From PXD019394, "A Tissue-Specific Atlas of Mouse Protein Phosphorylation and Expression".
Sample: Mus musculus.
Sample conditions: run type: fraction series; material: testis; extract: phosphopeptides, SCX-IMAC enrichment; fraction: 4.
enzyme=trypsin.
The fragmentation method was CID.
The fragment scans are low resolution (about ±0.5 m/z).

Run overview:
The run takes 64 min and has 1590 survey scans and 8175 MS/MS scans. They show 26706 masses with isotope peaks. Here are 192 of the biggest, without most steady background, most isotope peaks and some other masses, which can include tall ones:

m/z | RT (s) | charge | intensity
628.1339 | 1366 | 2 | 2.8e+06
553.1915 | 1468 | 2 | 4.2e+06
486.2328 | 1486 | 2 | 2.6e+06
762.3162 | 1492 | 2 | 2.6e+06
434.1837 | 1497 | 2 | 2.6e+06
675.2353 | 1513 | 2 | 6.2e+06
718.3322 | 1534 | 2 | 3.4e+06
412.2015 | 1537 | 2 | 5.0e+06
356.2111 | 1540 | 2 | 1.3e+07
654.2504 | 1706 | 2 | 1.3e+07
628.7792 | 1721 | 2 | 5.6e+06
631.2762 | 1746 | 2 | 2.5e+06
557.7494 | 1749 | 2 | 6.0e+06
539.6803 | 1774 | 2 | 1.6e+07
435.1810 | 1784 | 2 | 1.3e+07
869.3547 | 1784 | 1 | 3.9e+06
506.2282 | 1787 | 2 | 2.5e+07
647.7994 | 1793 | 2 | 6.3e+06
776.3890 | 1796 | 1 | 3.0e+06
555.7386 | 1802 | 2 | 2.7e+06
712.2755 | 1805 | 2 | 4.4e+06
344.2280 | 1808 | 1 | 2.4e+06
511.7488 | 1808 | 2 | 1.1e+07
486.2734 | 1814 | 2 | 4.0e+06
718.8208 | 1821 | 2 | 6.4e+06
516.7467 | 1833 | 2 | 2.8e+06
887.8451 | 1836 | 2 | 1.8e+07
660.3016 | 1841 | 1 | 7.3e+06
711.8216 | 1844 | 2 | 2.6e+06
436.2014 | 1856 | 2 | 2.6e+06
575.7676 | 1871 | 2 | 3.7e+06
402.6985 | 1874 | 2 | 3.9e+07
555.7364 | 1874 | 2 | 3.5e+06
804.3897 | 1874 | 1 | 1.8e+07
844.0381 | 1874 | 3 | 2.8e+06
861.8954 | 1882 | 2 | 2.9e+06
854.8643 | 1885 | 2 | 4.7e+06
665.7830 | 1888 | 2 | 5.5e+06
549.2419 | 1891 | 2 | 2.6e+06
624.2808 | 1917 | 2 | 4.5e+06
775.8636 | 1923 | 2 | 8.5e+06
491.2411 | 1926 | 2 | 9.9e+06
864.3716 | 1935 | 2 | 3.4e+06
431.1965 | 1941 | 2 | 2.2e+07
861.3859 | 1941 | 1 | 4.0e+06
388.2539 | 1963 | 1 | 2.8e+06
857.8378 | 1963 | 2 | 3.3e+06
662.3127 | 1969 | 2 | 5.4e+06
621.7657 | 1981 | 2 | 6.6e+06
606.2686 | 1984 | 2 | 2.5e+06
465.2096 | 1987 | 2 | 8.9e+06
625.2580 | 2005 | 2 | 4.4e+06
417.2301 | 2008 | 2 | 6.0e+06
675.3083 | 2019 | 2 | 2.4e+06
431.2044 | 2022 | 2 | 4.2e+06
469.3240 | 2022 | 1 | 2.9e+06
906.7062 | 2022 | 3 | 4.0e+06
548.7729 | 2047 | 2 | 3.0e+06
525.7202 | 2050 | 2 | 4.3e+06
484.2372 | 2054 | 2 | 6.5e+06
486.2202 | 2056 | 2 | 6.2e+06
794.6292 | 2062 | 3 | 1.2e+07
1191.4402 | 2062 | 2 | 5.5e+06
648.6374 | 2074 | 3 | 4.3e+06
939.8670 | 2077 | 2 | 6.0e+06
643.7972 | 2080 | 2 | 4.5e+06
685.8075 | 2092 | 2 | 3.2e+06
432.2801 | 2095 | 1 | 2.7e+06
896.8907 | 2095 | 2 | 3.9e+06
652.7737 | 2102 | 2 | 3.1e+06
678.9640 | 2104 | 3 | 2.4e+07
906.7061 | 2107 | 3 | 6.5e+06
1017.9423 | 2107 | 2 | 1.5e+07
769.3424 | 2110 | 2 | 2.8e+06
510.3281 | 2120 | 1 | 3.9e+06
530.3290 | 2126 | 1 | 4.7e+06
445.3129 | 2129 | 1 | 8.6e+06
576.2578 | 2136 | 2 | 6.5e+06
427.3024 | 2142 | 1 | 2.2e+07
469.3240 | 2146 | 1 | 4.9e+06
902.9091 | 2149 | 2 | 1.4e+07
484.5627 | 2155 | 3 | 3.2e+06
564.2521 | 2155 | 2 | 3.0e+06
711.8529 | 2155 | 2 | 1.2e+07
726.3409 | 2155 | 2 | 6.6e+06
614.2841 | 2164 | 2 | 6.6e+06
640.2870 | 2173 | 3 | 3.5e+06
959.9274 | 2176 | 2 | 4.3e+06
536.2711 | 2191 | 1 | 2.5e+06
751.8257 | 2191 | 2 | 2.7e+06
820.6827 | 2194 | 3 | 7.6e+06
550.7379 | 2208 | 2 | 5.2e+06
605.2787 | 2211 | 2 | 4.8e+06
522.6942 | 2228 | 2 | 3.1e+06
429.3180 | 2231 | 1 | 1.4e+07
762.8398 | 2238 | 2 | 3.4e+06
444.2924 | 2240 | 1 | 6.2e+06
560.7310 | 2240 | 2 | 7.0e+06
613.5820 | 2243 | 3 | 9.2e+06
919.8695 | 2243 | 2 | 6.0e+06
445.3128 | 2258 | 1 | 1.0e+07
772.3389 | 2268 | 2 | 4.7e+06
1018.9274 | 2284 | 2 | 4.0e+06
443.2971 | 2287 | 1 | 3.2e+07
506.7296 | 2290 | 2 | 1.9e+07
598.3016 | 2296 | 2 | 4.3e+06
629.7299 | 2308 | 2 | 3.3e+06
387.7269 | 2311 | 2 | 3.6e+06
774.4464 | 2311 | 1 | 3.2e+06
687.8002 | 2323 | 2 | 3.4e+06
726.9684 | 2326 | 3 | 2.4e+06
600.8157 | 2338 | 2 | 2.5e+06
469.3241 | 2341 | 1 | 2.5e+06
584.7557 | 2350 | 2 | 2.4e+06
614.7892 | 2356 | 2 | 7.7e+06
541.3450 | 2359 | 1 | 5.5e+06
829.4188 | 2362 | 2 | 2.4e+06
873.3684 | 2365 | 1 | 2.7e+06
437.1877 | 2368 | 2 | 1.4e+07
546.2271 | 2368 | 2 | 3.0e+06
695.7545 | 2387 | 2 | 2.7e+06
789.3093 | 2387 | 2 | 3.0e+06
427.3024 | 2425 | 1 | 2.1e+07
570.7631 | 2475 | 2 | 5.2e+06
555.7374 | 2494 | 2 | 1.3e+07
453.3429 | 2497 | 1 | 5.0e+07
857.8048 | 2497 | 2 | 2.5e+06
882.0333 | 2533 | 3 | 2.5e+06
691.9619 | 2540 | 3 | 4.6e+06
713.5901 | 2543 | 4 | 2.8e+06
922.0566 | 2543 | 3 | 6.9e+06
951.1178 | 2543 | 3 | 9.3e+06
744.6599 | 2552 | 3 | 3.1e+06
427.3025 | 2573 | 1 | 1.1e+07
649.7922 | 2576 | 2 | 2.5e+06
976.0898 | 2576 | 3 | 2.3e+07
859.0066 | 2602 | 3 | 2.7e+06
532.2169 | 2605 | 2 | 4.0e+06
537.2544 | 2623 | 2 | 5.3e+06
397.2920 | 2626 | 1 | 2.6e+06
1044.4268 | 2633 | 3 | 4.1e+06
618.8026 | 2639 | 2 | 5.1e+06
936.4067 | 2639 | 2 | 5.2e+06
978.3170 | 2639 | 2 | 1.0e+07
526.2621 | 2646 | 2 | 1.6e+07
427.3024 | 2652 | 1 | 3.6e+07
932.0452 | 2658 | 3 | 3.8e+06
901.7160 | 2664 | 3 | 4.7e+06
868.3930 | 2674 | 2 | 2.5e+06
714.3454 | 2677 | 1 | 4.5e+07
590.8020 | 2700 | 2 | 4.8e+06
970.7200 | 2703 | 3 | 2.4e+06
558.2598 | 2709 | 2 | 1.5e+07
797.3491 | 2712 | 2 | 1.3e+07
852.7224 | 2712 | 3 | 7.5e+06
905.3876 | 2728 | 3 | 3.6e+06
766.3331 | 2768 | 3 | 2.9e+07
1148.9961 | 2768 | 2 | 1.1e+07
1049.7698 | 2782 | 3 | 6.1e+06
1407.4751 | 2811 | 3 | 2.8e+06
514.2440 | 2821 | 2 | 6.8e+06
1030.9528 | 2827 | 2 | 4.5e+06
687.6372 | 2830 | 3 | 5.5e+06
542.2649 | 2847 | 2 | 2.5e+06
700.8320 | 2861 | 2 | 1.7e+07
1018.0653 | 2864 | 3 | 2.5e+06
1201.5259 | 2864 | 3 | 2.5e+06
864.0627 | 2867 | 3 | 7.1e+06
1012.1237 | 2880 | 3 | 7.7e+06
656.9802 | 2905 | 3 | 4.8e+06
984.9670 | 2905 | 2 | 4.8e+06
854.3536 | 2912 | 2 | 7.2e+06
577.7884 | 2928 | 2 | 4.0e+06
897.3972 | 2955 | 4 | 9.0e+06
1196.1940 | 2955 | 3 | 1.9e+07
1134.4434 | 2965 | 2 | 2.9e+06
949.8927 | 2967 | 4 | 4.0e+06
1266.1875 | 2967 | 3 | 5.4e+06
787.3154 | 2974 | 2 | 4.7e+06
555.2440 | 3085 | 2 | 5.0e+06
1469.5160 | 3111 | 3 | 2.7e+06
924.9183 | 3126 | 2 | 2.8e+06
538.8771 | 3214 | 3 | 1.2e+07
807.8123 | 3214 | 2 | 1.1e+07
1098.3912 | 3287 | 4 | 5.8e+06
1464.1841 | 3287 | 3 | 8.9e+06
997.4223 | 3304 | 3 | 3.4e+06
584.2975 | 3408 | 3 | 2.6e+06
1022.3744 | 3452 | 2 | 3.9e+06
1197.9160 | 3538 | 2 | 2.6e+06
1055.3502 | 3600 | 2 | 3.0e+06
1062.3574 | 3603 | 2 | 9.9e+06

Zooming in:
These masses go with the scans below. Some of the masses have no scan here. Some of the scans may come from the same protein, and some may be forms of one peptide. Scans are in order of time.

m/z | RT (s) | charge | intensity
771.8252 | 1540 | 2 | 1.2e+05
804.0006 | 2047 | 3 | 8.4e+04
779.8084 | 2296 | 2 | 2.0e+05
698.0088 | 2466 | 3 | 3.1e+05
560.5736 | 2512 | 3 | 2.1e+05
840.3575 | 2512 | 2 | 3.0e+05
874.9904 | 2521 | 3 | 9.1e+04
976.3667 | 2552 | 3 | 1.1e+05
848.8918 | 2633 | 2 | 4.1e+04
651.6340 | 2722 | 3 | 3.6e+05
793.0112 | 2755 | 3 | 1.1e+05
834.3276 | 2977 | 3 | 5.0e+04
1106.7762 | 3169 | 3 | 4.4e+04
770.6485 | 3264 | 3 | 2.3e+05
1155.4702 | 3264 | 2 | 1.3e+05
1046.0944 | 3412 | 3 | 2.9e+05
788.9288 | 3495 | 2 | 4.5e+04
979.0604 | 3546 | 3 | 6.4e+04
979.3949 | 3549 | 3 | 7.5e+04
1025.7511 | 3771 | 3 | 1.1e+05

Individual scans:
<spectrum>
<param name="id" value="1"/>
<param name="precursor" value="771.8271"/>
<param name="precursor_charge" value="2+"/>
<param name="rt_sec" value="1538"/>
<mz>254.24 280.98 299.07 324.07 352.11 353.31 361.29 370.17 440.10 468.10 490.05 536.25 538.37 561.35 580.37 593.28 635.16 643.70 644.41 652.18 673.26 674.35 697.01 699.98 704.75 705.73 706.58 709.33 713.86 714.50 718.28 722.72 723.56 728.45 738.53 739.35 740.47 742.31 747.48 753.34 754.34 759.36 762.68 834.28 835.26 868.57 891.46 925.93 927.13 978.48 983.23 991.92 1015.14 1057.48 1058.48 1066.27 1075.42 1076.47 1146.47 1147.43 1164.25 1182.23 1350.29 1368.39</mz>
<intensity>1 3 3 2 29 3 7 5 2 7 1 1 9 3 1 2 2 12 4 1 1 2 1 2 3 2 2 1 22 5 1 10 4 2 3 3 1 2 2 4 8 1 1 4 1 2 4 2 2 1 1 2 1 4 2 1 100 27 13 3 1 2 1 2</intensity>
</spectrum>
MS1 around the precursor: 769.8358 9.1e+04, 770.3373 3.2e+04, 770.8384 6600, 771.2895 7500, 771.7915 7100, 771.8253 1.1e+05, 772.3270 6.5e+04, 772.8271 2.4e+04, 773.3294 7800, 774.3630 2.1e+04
Ions assigned: y3+ +SVR at 361.29, y5+ +AE at 561.35, y7+ +GE at 747.48, y8+ +S at 834.28, y9+ +G at 891.46, y11+ +PS at 1075.42, y11++ at 538.37, y12+ +A at 1146.47, b5+ at 468.10, b13+ at 1182.23, y11-H2O+ at 1057.48, y14-H3PO4++ at 643.70, b4-H3PO4+ at 299.07, b5-H3PO4+ at 370.17, precursor-H3PO4++ at 722.72, y11+ isotope at 1076.47, y12+ isotope at 1147.43
Peptide candidates:
1. ASS[+79.9663]AAPSGSGEAESVR: weak, 60%
2. AS[+79.9663]SAAPSGSGEAESVR: weak, 40%
The peaks do not settle the modification site.
Protein: Pantothenate kinase 2, mitochondrial (Pank2, Q7M753)

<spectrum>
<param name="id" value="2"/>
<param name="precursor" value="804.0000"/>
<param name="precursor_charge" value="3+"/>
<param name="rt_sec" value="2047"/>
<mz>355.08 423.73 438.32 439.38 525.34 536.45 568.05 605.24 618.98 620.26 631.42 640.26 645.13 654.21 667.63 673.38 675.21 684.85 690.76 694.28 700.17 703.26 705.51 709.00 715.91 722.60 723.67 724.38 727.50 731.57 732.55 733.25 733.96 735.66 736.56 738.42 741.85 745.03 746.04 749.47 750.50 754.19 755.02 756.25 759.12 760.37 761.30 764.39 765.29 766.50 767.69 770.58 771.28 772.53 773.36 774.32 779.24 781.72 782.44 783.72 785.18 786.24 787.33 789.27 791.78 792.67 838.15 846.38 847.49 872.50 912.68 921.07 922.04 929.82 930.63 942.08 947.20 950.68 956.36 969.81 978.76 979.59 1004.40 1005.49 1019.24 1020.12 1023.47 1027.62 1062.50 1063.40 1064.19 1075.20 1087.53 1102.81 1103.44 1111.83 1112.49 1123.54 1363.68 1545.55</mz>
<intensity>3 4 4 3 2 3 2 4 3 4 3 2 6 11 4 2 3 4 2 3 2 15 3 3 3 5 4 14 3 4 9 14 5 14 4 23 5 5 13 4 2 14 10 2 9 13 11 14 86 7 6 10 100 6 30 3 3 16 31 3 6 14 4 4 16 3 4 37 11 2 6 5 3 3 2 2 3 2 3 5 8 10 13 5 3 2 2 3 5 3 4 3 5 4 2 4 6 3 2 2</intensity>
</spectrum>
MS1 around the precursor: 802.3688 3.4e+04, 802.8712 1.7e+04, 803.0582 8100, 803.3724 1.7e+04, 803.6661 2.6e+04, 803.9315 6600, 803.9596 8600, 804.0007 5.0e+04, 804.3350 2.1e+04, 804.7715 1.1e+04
Ions assigned: y8+ at 846.38, y10+ +GT at 1004.40, y14++ at 745.03, b5+ at 568.05, b12++ at 703.26, b14++ +GT at 782.44, y17-H3PO4++ at 872.50, b4-H3PO4+ at 355.08, b11-H3PO4++ at 618.98, b12-H3PO4++ at 654.21, b14-H3PO4++ at 733.25, b14-H2O++ at 773.36, b15-H3PO4++ at 781.72, precursor-H3PO4+++ at 771.28, y8+ isotope at 847.49, y10+ isotope at 1005.49
Peptide candidates:
1. SVS[+79.9663]VDS[+79.9663]GEQREAGTPSLDSEAK with an M+1 precursor: moderate, 75%
2. S[+79.9663]VSVDS[+79.9663]GEQREAGTPSLDSEAK with an M+1 precursor: very weak, 20%
The peaks do not settle the modification site.
Protein: B-cell CLL/lymphoma 9-like protein (Bcl9l, Q67FY2)

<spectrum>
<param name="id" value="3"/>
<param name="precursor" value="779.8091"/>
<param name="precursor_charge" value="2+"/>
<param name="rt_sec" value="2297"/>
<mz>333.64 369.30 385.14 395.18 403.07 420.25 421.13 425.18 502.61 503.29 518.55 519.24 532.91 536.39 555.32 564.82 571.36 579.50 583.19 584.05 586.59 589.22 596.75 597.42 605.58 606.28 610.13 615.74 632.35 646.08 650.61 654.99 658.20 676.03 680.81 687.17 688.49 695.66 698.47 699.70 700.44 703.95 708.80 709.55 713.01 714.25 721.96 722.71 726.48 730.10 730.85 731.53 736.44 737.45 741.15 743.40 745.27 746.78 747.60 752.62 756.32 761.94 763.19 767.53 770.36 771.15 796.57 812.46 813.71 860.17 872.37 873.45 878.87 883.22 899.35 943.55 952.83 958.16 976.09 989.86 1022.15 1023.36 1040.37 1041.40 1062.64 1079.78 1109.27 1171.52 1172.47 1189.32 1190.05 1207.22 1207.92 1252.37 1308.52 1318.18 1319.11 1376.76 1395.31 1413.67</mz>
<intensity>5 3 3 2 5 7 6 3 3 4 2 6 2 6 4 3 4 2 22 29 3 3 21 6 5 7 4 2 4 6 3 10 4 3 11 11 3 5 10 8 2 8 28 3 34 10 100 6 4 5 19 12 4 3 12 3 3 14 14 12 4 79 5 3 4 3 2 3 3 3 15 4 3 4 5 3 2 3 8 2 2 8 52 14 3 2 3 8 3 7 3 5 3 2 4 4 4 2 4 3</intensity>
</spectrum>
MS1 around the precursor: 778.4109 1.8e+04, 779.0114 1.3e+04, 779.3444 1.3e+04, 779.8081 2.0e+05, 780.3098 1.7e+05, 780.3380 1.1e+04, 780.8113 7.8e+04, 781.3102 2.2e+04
Ions assigned: y3+ +SWK at 420.25, y4+ +Y at 583.19, y7+ +SSD at 872.37, y9+ +PA at 1040.37, y11+ +TS[+79.9663] at 1308.52, y11++ at 654.99, y12++ +S at 698.47, b6+ at 687.17, y9-NH3+ at 1023.36, b4-H3PO4+ at 421.13, b6-H3PO4+ at 589.22, b9-H2O+ at 958.16, precursor-H3PO4++ at 730.85, y7+ isotope at 873.45
Peptide candidates:
1. YSTS[+79.9663]PASSDYSWK: very strong, 98%
Protein: Tetratricopeptide repeat protein 14 (Ttc14, Q9CSP9)

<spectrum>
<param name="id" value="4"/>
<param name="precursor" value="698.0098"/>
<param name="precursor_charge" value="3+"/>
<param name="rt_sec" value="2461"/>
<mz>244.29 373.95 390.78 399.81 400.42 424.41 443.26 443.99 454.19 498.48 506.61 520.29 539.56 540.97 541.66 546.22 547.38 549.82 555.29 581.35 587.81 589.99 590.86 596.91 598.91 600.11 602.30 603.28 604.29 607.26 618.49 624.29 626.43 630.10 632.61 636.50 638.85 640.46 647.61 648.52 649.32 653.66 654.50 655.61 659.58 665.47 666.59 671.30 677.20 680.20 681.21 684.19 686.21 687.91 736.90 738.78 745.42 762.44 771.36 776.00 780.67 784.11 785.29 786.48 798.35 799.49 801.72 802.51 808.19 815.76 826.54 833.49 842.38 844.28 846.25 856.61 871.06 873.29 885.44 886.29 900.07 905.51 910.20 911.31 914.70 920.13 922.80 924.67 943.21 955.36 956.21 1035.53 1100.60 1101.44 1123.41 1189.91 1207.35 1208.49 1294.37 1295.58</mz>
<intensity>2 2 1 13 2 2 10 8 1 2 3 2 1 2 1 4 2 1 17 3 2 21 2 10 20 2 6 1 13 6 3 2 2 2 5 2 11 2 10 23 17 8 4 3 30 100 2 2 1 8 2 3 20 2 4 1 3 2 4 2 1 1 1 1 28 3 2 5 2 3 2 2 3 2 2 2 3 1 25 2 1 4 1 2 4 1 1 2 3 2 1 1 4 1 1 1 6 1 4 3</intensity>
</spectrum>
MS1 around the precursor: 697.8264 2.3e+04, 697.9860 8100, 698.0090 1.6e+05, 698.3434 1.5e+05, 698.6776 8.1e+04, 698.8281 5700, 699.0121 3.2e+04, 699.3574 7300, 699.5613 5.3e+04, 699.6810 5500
Ions assigned: y4+ at 443.99, y6+ +GT at 602.30, y8+ +PV at 798.35, y8++ at 399.81, y9+ +S at 885.44, y9++ at 443.26, y12++ +PPL at 596.91, y13++ +S[+79.9663] at 680.20, y16++ +PVK at 842.38, y17++ +G at 871.06, b11+ at 1207.35, b11++ at 604.29, b12+ +S at 1294.37, y12-H2O++ at 587.81, y16-H2O++ at 833.49, y18-H2O++ at 905.51, b11-H3PO4++ at 555.29, b12-H3PO4++ at 598.91, b12-H2O++ at 638.85, b16-H2O++ at 815.76, b19-H3PO4++ at 924.67, b12++ or b13-H3PO4++ at 647.61, precursor-H3PO4+++ at 665.47, y6+ isotope at 603.28, y8+ isotope at 799.49, y9+ isotope at 886.29, b11+ isotope at 1208.49
Peptide candidates:
1. S[+79.9663]PSGPVKS[+79.9663]PPLSPVGTTPVK: moderate, 75%
2. SPS[+79.9663]GPVKS[+79.9663]PPLSPVGTTPVK: very weak, 15%
3. S[+79.9663]PS[+79.9663]GPVKSPPLSPVGTTPVK: very weak, 5%
The peaks do not settle the modification site.
Protein: Ashwin (Q922M7)

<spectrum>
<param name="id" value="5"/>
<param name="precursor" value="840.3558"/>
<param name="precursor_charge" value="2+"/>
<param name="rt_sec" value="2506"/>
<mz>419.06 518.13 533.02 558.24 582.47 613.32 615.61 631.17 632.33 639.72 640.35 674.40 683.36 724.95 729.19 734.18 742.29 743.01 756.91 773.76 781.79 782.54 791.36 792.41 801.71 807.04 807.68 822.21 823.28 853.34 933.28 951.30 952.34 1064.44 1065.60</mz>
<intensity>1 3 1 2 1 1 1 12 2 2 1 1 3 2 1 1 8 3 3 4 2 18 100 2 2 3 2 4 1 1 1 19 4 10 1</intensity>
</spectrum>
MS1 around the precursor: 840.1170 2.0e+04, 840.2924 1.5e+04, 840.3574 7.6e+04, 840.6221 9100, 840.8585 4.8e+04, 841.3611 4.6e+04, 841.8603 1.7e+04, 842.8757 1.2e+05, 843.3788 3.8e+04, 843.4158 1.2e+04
Ions assigned: y5+ at 558.24, y8+ +PES[+79.9663] at 951.30, y9+ +L at 1064.44, y12++ +SDV at 683.36, y13++ +F at 756.91, y8-H3PO4+ at 853.34, b4-H3PO4+ at 419.06, b5-H3PO4+ at 518.13, b6-H3PO4+ at 631.17, precursor-H3PO4++ at 791.36, b6-H3PO4+ isotope at 632.33, y8+ isotope at 952.34
Peptide candidates:
1. S[+79.9663]FSDVLPES[+79.9663]PKSAR: strong, 90%
2. S[+79.9663]FSDVLPESPKS[+79.9663]AR: very weak, 5%
The peaks do not settle the modification site.
Protein: GTPase-activating Rap/Ran-GAP domain-like protein 3 (Garnl3, Q3V0G7)

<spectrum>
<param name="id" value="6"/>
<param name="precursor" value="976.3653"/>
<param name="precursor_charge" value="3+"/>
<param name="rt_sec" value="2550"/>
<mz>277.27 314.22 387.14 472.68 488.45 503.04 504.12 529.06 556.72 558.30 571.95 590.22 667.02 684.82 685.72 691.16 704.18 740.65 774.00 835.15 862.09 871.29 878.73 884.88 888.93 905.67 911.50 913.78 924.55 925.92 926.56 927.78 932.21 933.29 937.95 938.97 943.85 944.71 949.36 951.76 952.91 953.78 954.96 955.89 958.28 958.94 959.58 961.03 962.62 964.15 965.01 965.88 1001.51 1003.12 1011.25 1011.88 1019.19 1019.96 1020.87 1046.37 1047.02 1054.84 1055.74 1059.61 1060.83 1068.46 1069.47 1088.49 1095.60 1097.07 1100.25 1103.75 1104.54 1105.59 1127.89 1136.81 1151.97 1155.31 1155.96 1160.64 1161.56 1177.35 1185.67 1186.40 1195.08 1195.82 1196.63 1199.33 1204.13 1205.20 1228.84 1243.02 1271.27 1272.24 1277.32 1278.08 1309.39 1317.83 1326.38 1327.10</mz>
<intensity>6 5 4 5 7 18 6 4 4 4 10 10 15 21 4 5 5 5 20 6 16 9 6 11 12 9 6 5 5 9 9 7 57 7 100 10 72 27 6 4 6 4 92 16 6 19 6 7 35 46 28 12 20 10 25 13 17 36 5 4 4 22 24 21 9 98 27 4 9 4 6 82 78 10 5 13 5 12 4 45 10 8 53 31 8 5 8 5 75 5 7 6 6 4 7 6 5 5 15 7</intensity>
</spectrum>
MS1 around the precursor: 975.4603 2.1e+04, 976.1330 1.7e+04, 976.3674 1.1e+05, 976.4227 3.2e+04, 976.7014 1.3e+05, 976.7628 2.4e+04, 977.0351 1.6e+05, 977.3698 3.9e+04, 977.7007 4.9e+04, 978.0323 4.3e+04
Ions assigned: y4+ at 488.45, y10++ at 684.82, y13++ +EDE at 871.29, y14++ +S[+79.9663] at 954.96, y15++ +L at 1011.25, y16++ +N at 1068.46, y17++ +A at 1103.75, y18++ +L at 1160.64, y19++ +S at 1204.13, y21++ +DE at 1326.38, b2+ +EM[+15.9949] at 277.27, b10+ at 1186.40, b14++ at 862.09, b18++ at 1155.96, y3-H2O+ at 314.22, y8-H3PO4++ at 472.68, y15-H3PO4++ at 962.62, y16-H2O++ at 1059.61, y17-H3PO4++ at 1054.84, b4-H2O+ at 503.04, b5-H2O+ at 590.22, b9-H2O+ at 1001.51, b10-H3PO4+ at 1088.49, b12-H3PO4++ at 667.02, precursor-H3PO4+++ at 943.85, b4-H2O+ isotope at 504.12
Peptide candidates:
1. EM[+15.9949]DESLANLS[+79.9663]EDEYYS[+79.9663]EEERNAK: strong, 85%
2. EM[+15.9949]DESLANLS[+79.9663]EDEYY[+79.9663]SEEERNAK: very weak, 10%
3. EM[+15.9949]DESLANLS[+79.9663]EDEY[+79.9663]YSEEERNAK: very weak, 5%
The peaks do not settle the modification site.
Protein: Lysine-specific histone demethylase 1A (Kdm1a, Q6ZQ88)

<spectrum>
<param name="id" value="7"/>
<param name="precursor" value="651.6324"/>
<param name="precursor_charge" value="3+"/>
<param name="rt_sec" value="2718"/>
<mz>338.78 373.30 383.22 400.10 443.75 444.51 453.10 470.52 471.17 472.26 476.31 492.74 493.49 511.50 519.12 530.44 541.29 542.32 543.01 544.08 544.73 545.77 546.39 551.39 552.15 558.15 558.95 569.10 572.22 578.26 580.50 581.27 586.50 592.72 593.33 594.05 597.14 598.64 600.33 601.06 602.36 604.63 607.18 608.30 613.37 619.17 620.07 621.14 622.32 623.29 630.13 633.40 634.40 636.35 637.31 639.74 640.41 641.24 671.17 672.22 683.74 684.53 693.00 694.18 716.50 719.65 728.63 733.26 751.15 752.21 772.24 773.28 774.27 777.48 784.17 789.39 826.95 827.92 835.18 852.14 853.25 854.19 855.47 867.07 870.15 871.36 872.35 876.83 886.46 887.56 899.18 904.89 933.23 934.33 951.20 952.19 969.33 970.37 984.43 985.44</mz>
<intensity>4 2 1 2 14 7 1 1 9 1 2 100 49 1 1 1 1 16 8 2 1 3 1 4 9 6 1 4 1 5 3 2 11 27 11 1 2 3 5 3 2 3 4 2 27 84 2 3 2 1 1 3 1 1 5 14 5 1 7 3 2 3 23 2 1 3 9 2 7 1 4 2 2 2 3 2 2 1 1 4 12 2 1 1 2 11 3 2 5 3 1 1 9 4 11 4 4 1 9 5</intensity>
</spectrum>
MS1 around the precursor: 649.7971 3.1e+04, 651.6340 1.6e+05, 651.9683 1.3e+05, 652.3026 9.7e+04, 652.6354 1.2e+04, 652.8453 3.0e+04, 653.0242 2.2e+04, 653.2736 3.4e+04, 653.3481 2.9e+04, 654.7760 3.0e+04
Ions assigned: y6+ at 774.27, y8+ +PL at 984.43, y8++ at 492.74, y9++ +V at 542.32, y10++ +T at 592.72, y12++ +SL at 693.00, y13++ +A at 728.63, y16++ +DS[+79.9663]Q at 933.23, b5+ at 569.10, b9+ at 969.33, y8-H3PO4+ at 886.46, y8-H3PO4++ at 443.75, y11-H3PO4++ at 600.33, b4-H3PO4+ at 400.10, b5-H3PO4+ at 471.17, b5-NH3+ at 552.15, b6-H3PO4+ at 558.15, b8-NH3+ at 853.25, b9-H3PO4+ at 871.36, precursor-H3PO4+++ at 619.17, b5-H3PO4+ isotope at 472.26, b6-H3PO4+ isotope at 558.95, b8-NH3+ isotope at 854.19, b9-H3PO4+ isotope at 872.35, b9+ isotope at 970.37, y8+ isotope at 985.44
Peptide candidates:
1. SDS[+79.9663]QASLTVPLS[+79.9663]PHVVR: strong, 85%
2. S[+79.9663]DSQASLTVPLS[+79.9663]PHVVR: very weak, 10%
The peaks do not settle the modification site.
Protein: Guanine nucleotide exchange protein SMCR8 (Smcr8, Q3UMB5)

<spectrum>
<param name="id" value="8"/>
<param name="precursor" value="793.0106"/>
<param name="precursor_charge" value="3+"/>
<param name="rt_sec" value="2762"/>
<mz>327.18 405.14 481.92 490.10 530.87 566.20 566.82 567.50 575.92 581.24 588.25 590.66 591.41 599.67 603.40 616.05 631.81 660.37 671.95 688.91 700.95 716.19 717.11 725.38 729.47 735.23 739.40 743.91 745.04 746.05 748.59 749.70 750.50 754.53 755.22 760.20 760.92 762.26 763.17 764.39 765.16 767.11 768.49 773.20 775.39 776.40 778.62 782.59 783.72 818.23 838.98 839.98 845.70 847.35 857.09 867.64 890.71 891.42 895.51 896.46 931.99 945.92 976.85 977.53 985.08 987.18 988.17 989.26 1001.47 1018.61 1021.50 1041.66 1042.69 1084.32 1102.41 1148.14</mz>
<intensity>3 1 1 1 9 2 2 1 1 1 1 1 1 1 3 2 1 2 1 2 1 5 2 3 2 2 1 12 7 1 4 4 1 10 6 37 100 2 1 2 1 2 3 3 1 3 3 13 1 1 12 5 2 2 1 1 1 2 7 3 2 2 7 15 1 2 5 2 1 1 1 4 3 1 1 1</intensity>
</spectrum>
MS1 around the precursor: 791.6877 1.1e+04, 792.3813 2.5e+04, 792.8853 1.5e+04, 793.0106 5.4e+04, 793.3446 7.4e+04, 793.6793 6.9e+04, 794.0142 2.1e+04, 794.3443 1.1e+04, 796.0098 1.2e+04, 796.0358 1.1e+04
Ions assigned: y6+ at 725.38, y9++ +PGT[+79.9663] at 530.87, y10++ +A at 566.20, y12++ +GM at 660.37, y14++ +DE at 782.59, y15++ +L at 838.98, y16++ +L at 895.51, y17++ +Y at 976.85, y18++ +E at 1041.66, b17++ at 988.17, b3-H3PO4+ at 327.18, b5-H3PO4+ at 603.40, precursor-H3PO4+++ at 760.20
Peptide candidates:
1. S[+79.9663]QEYLLDEGMAPGT[+79.9663]PPKEVR: very strong, 99%
Protein: Caskin-1 (Caskin1, Q6P9K8)

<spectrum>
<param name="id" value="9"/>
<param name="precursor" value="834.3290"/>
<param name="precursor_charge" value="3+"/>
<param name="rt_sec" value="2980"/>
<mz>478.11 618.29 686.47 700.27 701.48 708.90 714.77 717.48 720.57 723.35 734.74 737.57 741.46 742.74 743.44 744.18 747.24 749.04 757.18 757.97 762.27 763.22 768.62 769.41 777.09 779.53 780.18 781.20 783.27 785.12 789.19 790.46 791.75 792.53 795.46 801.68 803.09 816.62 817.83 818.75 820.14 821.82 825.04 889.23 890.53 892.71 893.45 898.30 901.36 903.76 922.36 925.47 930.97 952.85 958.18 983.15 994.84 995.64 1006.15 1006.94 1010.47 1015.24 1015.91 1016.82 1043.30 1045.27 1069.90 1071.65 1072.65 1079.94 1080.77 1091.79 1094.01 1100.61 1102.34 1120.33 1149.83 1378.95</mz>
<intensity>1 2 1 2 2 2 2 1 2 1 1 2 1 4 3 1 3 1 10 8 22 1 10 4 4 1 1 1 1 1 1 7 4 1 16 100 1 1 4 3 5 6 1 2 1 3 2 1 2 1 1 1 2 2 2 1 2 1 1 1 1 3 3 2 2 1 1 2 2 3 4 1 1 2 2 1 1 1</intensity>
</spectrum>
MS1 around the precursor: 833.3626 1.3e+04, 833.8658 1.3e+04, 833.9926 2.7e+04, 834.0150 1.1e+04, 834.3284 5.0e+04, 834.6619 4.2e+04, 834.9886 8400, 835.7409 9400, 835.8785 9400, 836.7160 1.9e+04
Ions assigned: y14++ at 892.71, b18++ at 1100.61, y17-H3PO4++ at 1015.24, y18-H3PO4++ at 1071.65, b13-H3PO4++ at 791.75, b18-H3PO4+++ at 701.48, b12++ or b19-H3PO4+++ at 757.18, precursor-H3PO4+++ at 801.68
Peptide candidates:
1. YPLDVQKEFDYDS[+79.9663]PHGLDS[+79.9663]D with an M+1 precursor: strong, 90%
2. YPLDVQ[+0.9840]KEFDYDS[+79.9663]PHGLDS[+79.9663]D: very weak, 5%
The extra dalton could be deamidation or an isotope peak.
Protein: Probable RNA polymerase II nuclear localization protein SLC7A6OS (Slc7a6os, Q7TPE5)

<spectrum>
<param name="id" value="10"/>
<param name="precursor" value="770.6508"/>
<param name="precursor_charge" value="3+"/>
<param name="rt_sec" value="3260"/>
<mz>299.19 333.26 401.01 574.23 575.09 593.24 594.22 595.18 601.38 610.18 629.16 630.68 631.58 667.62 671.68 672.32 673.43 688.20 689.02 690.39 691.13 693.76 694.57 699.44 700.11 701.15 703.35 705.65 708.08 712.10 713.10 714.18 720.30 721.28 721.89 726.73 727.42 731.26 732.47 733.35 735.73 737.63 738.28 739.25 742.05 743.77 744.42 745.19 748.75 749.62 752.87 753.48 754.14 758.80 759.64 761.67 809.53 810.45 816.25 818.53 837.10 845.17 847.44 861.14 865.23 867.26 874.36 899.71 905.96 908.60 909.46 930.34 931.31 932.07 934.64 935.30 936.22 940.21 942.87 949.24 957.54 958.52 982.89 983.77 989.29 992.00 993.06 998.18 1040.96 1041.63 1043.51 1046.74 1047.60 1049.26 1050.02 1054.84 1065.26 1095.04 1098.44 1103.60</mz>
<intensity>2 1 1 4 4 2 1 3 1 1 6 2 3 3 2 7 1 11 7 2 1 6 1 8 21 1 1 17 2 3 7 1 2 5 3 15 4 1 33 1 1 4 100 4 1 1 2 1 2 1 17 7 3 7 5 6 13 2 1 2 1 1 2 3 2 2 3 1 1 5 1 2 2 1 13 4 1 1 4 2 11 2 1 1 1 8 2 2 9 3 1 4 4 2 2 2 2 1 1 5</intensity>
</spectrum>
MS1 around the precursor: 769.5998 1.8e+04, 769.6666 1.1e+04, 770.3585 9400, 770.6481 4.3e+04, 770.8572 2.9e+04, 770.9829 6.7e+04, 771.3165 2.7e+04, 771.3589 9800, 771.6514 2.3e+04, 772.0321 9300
Ions assigned: y12++ at 688.20, y13++ +E at 752.87, y14++ +L at 809.53, y16++ +S[+79.9663]E at 957.54, y17++ +S[+79.9663] at 1040.96, y18+++ +D at 732.47, b7+ at 935.30, y6-NH3+ at 672.32, y16-H3PO4++ at 908.60, y17-H3PO4++ at 992.00, y18-H3PO4+++ at 700.11, y18-H2O+++ at 726.73, b3-H3PO4+ at 299.19, b5-H3PO4+ at 595.18, b6-H3PO4+ at 708.08, precursor-H3PO4+++ at 738.28, y6-NH3+ isotope at 673.43, b7+ isotope at 936.22
Peptide candidates:
1. NDS[+79.9663]S[+79.9663]ELEDLSELEDLKDAK: very strong, 99%
Protein: SWI/SNF-related matrix-associated actin-dependent regulator of chromatin subfamily A containing DEAD/H box 1 (Smarcad1, Q04692)

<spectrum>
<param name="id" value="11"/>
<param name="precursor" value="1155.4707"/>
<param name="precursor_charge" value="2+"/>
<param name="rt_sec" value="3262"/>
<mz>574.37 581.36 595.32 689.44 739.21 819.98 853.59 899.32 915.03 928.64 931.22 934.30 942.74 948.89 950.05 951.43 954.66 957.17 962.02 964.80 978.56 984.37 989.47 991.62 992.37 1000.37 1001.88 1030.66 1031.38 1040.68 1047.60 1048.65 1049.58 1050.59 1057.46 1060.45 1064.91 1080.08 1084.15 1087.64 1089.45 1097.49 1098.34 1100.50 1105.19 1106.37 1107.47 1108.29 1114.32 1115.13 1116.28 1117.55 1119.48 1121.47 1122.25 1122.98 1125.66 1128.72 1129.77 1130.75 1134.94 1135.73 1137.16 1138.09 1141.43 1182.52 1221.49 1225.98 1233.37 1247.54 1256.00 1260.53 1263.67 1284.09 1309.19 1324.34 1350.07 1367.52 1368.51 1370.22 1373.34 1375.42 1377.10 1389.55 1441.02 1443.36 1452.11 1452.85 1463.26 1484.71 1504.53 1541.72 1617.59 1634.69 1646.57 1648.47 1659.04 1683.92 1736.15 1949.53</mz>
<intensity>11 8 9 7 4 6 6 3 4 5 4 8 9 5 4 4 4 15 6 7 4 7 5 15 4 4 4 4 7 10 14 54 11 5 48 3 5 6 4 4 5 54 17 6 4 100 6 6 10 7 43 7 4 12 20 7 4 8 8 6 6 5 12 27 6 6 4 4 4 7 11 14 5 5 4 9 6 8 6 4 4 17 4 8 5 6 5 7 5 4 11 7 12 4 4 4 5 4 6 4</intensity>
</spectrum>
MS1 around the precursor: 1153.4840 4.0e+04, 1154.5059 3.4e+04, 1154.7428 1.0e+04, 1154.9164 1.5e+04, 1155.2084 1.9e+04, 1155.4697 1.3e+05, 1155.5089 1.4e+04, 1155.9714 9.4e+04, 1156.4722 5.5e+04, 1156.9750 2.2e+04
Ions assigned: y8+ at 931.22, y9+ +E at 1060.45, y11+ +LS at 1260.53, y12+ +D at 1375.42, y13+ +E at 1504.53, y14+ +L at 1617.59, y16++ +S[+79.9663]E at 957.17, y17++ +S[+79.9663] at 1040.68, y5+ or y10++ at 574.37, precursor-H3PO4++ at 1106.37
Peptide candidates:
1. NDS[+79.9663]S[+79.9663]ELEDLSELEDLKDAK: very strong, 99%
Protein: SWI/SNF-related matrix-associated actin-dependent regulator of chromatin subfamily A containing DEAD/H box 1 (Smarcad1, Q04692)

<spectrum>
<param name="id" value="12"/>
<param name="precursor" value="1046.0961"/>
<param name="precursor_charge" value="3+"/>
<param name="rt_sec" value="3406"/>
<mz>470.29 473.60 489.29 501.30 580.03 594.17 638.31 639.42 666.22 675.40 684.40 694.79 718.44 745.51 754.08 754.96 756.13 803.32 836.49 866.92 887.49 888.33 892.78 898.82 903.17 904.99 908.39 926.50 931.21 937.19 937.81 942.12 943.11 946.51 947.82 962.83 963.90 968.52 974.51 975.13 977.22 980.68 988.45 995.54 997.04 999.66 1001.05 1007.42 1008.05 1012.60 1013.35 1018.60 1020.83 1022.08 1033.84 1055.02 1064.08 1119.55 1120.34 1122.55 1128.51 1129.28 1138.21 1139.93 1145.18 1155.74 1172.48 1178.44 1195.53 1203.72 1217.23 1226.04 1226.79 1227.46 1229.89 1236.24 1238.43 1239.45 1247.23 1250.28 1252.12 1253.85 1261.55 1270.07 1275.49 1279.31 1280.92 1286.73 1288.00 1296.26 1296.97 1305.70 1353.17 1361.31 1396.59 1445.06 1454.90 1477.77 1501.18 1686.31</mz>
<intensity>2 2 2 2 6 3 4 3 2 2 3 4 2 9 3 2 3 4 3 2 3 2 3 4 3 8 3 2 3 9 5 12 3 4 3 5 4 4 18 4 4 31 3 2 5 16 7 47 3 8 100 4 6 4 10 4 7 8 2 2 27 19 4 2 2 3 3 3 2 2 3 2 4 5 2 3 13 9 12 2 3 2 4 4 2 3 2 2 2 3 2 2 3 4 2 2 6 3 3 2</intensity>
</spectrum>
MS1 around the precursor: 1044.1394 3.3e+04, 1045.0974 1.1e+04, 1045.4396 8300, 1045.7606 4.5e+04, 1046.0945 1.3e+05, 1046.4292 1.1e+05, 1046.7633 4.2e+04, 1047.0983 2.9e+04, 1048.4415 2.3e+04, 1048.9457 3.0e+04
Ions assigned: y4+ at 501.30, y8+ at 946.51, y13++ at 745.51, y16++ +DYD at 942.12, y17++ +D at 999.66, y18++ +E at 1064.08, y19++ +E at 1128.51, y21++ +S[+79.9663]V at 1261.55, b9+ at 1138.21, y24-H3PO4+++ at 937.19, precursor-H3PO4+++ at 1013.35
Peptide candidates:
1. LDSMS[+79.9663]S[+79.9663]VEEDDYDTLTDIDSDKNVIR with an M+1 precursor: weak, 60%
2. LDS[+79.9663]MSS[+79.9663]VEEDDYDTLTDIDSDKNVIR with an M+1 precursor: very weak, 30%
3. LDS[+79.9663]MS[+79.9663]SVEEDDYDTLTDIDSDKNVIR with an M+1 precursor: very weak, 10%
The peaks do not settle the modification site.
Protein: SID1 transmembrane family member 2 (Sidt2, Q8CIF6)

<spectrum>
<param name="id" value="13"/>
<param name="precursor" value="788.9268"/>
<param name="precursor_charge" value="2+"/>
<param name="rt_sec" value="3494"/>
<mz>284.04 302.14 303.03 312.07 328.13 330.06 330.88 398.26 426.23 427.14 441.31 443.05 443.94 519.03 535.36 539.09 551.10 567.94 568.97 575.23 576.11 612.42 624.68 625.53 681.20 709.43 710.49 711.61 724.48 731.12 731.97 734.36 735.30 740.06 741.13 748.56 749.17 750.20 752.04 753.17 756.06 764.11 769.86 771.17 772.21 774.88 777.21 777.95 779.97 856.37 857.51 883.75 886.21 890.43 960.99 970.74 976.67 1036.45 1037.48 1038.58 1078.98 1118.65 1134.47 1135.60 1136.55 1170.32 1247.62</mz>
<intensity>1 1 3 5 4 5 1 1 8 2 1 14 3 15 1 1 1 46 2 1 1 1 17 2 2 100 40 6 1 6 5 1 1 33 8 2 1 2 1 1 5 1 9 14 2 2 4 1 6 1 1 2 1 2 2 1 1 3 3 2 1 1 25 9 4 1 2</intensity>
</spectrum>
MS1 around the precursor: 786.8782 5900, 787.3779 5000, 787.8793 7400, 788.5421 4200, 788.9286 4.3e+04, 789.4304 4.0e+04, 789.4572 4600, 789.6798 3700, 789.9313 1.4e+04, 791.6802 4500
Ions assigned: y2+ +KR at 303.03, y6+ at 709.43, y8+ +FT[+79.9663] at 1037.48, y9+ +P at 1134.47, y9++ at 567.94, y10++ +L at 624.68, b3+ +[+42.0106]-SSI at 330.06, b4+ +L at 443.05, y9-H3PO4+ at 1036.45, b3-H2O+ at 312.07, y8++ or y9-H3PO4++ at 519.03, precursor-H3PO4++ at 740.06, precursor-H2O++ at 779.97, b4+ isotope at 443.94, y6+ isotope at 710.49, y8+ isotope at 1038.58, y9+ isotope at 1135.60
Peptide candidates:
1. [+42.0106]-SSILPFT[+79.9663]PPIVKR: very strong, 99%
Protein: Mothers against decapentaplegic homolog 3 (Smad3, Q8BUN5)

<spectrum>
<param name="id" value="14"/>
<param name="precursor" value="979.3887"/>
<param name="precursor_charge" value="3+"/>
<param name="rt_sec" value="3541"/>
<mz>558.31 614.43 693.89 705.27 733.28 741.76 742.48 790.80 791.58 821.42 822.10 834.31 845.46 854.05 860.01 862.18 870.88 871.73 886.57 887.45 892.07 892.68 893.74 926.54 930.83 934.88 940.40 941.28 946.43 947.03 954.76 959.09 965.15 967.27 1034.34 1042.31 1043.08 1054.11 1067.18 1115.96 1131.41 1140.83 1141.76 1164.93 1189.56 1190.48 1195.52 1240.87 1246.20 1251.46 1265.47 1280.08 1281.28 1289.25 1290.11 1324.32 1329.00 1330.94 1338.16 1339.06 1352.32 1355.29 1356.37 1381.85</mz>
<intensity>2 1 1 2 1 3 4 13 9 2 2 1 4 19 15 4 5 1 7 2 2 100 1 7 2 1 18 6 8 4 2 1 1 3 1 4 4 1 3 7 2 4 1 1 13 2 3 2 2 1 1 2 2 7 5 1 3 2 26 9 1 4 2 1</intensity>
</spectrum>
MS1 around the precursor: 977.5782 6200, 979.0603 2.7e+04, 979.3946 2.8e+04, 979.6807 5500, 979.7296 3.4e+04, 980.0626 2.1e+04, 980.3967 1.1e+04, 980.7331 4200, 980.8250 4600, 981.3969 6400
Ions assigned: y13++ at 790.80, y14++ +C[+57.0215] at 870.88, y17++ +SQQ at 1042.31, y18++ +F at 1115.96, y19++ +F at 1189.56, y22++ +PSL at 1338.16, y22+++ at 892.68, b6+ at 705.27, b10+ at 1195.52, b16++ at 947.03, y13-H3PO4++ at 741.76, y18-H3PO4++ at 1067.18, y21-H2O+++ at 854.05, y21+++ or y22-H3PO4+++ at 860.01, precursor-H3PO4+++ at 946.43
Peptide candidates:
1. FLPSLFFSQQC[+57.0215]PGTS[+79.9663]DDS[+79.9663]ADERDR with an M+1 precursor: weak, 60%
2. FLPSLFFSQQC[+57.0215]PGT[+79.9663]SDDS[+79.9663]ADERDR with an M+1 precursor: very weak, 15%
3. FLPSLFFSQQC[+57.0215]PGT[+79.9663]S[+79.9663]DDSADERDR with an M+1 precursor: very weak, 15%
4. FLPSLFFSQ[+0.9840]QC[+57.0215]PGT[+79.9663]SDDS[+79.9663]ADERDR: very weak, 5%
Protein: Paired amphipathic helix protein Sin3b (Sin3b, Q62141)

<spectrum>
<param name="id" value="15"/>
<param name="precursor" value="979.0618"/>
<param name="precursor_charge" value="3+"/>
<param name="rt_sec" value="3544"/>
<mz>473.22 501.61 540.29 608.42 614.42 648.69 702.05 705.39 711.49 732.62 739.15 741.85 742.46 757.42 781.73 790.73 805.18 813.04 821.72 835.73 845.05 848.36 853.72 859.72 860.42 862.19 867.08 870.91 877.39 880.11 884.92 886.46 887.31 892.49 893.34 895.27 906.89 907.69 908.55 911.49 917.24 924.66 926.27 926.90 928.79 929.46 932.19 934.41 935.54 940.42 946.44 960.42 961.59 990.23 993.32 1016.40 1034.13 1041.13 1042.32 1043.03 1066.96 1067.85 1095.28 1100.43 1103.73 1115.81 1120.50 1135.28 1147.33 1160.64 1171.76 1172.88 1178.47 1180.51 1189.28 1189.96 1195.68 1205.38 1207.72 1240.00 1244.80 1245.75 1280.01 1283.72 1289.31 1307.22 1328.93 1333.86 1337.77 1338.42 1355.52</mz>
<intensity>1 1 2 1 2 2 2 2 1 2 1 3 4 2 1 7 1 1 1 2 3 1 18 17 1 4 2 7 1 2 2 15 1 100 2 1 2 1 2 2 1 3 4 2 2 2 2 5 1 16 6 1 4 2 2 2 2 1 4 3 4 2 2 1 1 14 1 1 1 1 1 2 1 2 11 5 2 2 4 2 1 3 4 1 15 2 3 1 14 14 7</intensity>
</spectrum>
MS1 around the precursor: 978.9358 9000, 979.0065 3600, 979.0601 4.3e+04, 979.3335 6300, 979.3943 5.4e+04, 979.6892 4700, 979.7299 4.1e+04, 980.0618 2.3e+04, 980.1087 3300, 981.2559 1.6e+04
Ions assigned: y13++ at 790.73, y14++ +C[+57.0215] at 870.91, y17++ +SQQ at 1042.32, y18++ +F at 1115.81, y19++ +F at 1189.28, y22+++ +PSL at 892.49, b6+ at 705.39, b10+ at 1195.68, b11+ +C[+57.0215] at 1355.52, y13-H3PO4++ at 741.85, y17-H3PO4++ at 993.32, y18-H3PO4++ at 1066.96, y22-H3PO4++ or y21++ at 1289.31, b11-H2O+ or y22++ at 1337.77
Peptide candidates:
1. FLPSLFFSQQC[+57.0215]PGTS[+79.9663]DDS[+79.9663]ADERDR: moderate, 70%
2. FLPSLFFSQQC[+57.0215]PGT[+79.9663]S[+79.9663]DDSADERDR: very weak, 15%
3. FLPSLFFSQQC[+57.0215]PGT[+79.9663]SDDS[+79.9663]ADERDR: very weak, 10%
The peaks do not settle the modification site.
Protein: Paired amphipathic helix protein Sin3b (Sin3b, Q62141)

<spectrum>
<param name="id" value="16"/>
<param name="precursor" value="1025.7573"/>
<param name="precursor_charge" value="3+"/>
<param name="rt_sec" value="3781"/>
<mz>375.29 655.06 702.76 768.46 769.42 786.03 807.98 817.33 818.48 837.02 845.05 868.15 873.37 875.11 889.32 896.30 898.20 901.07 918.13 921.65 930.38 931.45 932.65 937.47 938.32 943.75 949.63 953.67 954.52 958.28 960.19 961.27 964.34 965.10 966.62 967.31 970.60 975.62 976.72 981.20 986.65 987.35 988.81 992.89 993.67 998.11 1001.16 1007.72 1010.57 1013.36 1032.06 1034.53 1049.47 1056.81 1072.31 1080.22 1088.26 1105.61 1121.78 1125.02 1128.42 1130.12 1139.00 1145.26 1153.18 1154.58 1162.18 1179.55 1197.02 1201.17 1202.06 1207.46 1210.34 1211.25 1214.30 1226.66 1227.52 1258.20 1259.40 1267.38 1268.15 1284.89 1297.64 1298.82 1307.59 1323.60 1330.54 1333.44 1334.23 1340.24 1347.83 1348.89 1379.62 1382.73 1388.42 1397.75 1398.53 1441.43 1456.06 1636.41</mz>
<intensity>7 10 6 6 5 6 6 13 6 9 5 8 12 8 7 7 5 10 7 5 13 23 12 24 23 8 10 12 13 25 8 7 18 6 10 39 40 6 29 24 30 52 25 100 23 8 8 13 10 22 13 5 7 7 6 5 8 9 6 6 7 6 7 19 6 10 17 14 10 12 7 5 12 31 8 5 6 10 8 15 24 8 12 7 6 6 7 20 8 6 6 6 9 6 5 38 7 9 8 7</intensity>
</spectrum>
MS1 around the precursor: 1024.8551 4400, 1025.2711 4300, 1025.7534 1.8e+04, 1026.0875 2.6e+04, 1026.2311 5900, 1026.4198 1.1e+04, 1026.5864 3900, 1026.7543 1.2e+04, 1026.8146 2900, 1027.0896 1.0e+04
Ions assigned: y6+ at 768.46, b15++ at 875.11, b16++ +L at 931.45, b17++ +D at 988.81, b20++ +TTE at 1154.58, b21++ +L at 1211.25, b22++ +N at 1268.15, b24++ +ME at 1397.75, y17-H2O++ at 987.35, b20-H3PO4++ at 1105.61, b21-H3PO4++ at 1162.18, b23-H3PO4++ at 1284.89, y5+ or b12-H3PO4++ at 655.06, b23++ or b11-NH3+ at 1333.44, precursor-H3PO4+++ at 992.89
Peptide candidates:
1. MLHS[+79.9663]PSS[+79.9663]PSEHGLDLLDTTELNMEDF: weak, 40%
2. MLHSPS[+79.9663]S[+79.9663]PSEHGLDLLDTTELNMEDF: very weak, 10%
3. MLHS[+79.9663]PSSPS[+79.9663]EHGLDLLDTTELNMEDF: very weak, 10%
4. MLHSPSS[+79.9663]PS[+79.9663]EHGLDLLDTTELNMEDF: very weak, 10%
5. anything else: very weak, 30%
The peaks do not settle the modification site.
Protein: Cohesin subunit SA-3 (Stag3, O70576), if the peptide is right

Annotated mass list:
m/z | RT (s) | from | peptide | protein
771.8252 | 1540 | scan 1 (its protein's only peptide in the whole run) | ASS[+79.9663]AAPSGSGEAESVR (site uncertain) | Pank2 (rests on one peptide)
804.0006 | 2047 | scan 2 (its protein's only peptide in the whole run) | SVS[+79.9663]VDS[+79.9663]GEQREAGTPSLDSEAK with an M+1 precursor (site uncertain) | Bcl9l (rests on one peptide)
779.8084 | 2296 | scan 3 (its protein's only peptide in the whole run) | YSTS[+79.9663]PASSDYSWK | Ttc14 (rests on one peptide)
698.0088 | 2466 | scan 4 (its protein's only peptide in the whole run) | S[+79.9663]PSGPVKS[+79.9663]PPLSPVGTTPVK (site uncertain) | Ashwin (Q922M7) (rests on one peptide)
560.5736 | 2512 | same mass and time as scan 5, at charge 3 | S[+79.9663]FSDVLPES[+79.9663]PKSAR (site uncertain) | Garnl3
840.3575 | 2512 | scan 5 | S[+79.9663]FSDVLPES[+79.9663]PKSAR (site uncertain) | Garnl3
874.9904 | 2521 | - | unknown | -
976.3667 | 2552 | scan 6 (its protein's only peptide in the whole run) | EM[+15.9949]DESLANLS[+79.9663]EDEYYS[+79.9663]EEERNAK (site uncertain) | Kdm1a (rests on one peptide)
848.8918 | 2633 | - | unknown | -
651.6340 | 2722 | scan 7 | SDS[+79.9663]QASLTVPLS[+79.9663]PHVVR (site uncertain) | Smcr8
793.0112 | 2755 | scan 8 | S[+79.9663]QEYLLDEGMAPGT[+79.9663]PPKEVR | Caskin1
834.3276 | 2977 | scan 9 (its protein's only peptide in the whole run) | YPLDVQKEFDYDS[+79.9663]PHGLDS[+79.9663]D with an M+1 precursor | Slc7a6os (rests on one peptide)
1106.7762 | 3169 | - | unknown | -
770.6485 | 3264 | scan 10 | NDS[+79.9663]S[+79.9663]ELEDLSELEDLKDAK | Smarcad1
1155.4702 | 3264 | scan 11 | NDS[+79.9663]S[+79.9663]ELEDLSELEDLKDAK | Smarcad1
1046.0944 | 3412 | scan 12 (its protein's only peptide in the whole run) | LDSMS[+79.9663]S[+79.9663]VEEDDYDTLTDIDSDKNVIR with an M+1 precursor (site uncertain) | Sidt2 (rests on one peptide)
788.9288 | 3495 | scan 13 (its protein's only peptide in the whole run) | [+42.0106]-SSILPFT[+79.9663]PPIVKR | Smad3 (rests on one peptide)
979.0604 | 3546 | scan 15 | FLPSLFFSQQC[+57.0215]PGTS[+79.9663]DDS[+79.9663]ADERDR (site uncertain) | Sin3b
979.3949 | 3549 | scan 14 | FLPSLFFSQQC[+57.0215]PGTS[+79.9663]DDS[+79.9663]ADERDR with an M+1 precursor (modification uncertain) | Sin3b
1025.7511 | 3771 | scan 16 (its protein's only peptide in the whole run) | MLHS[+79.9663]PSS[+79.9663]PSEHGLDLLDTTELNMEDF (only a guess) | Stag3, if the peptide is right (rests on one peptide)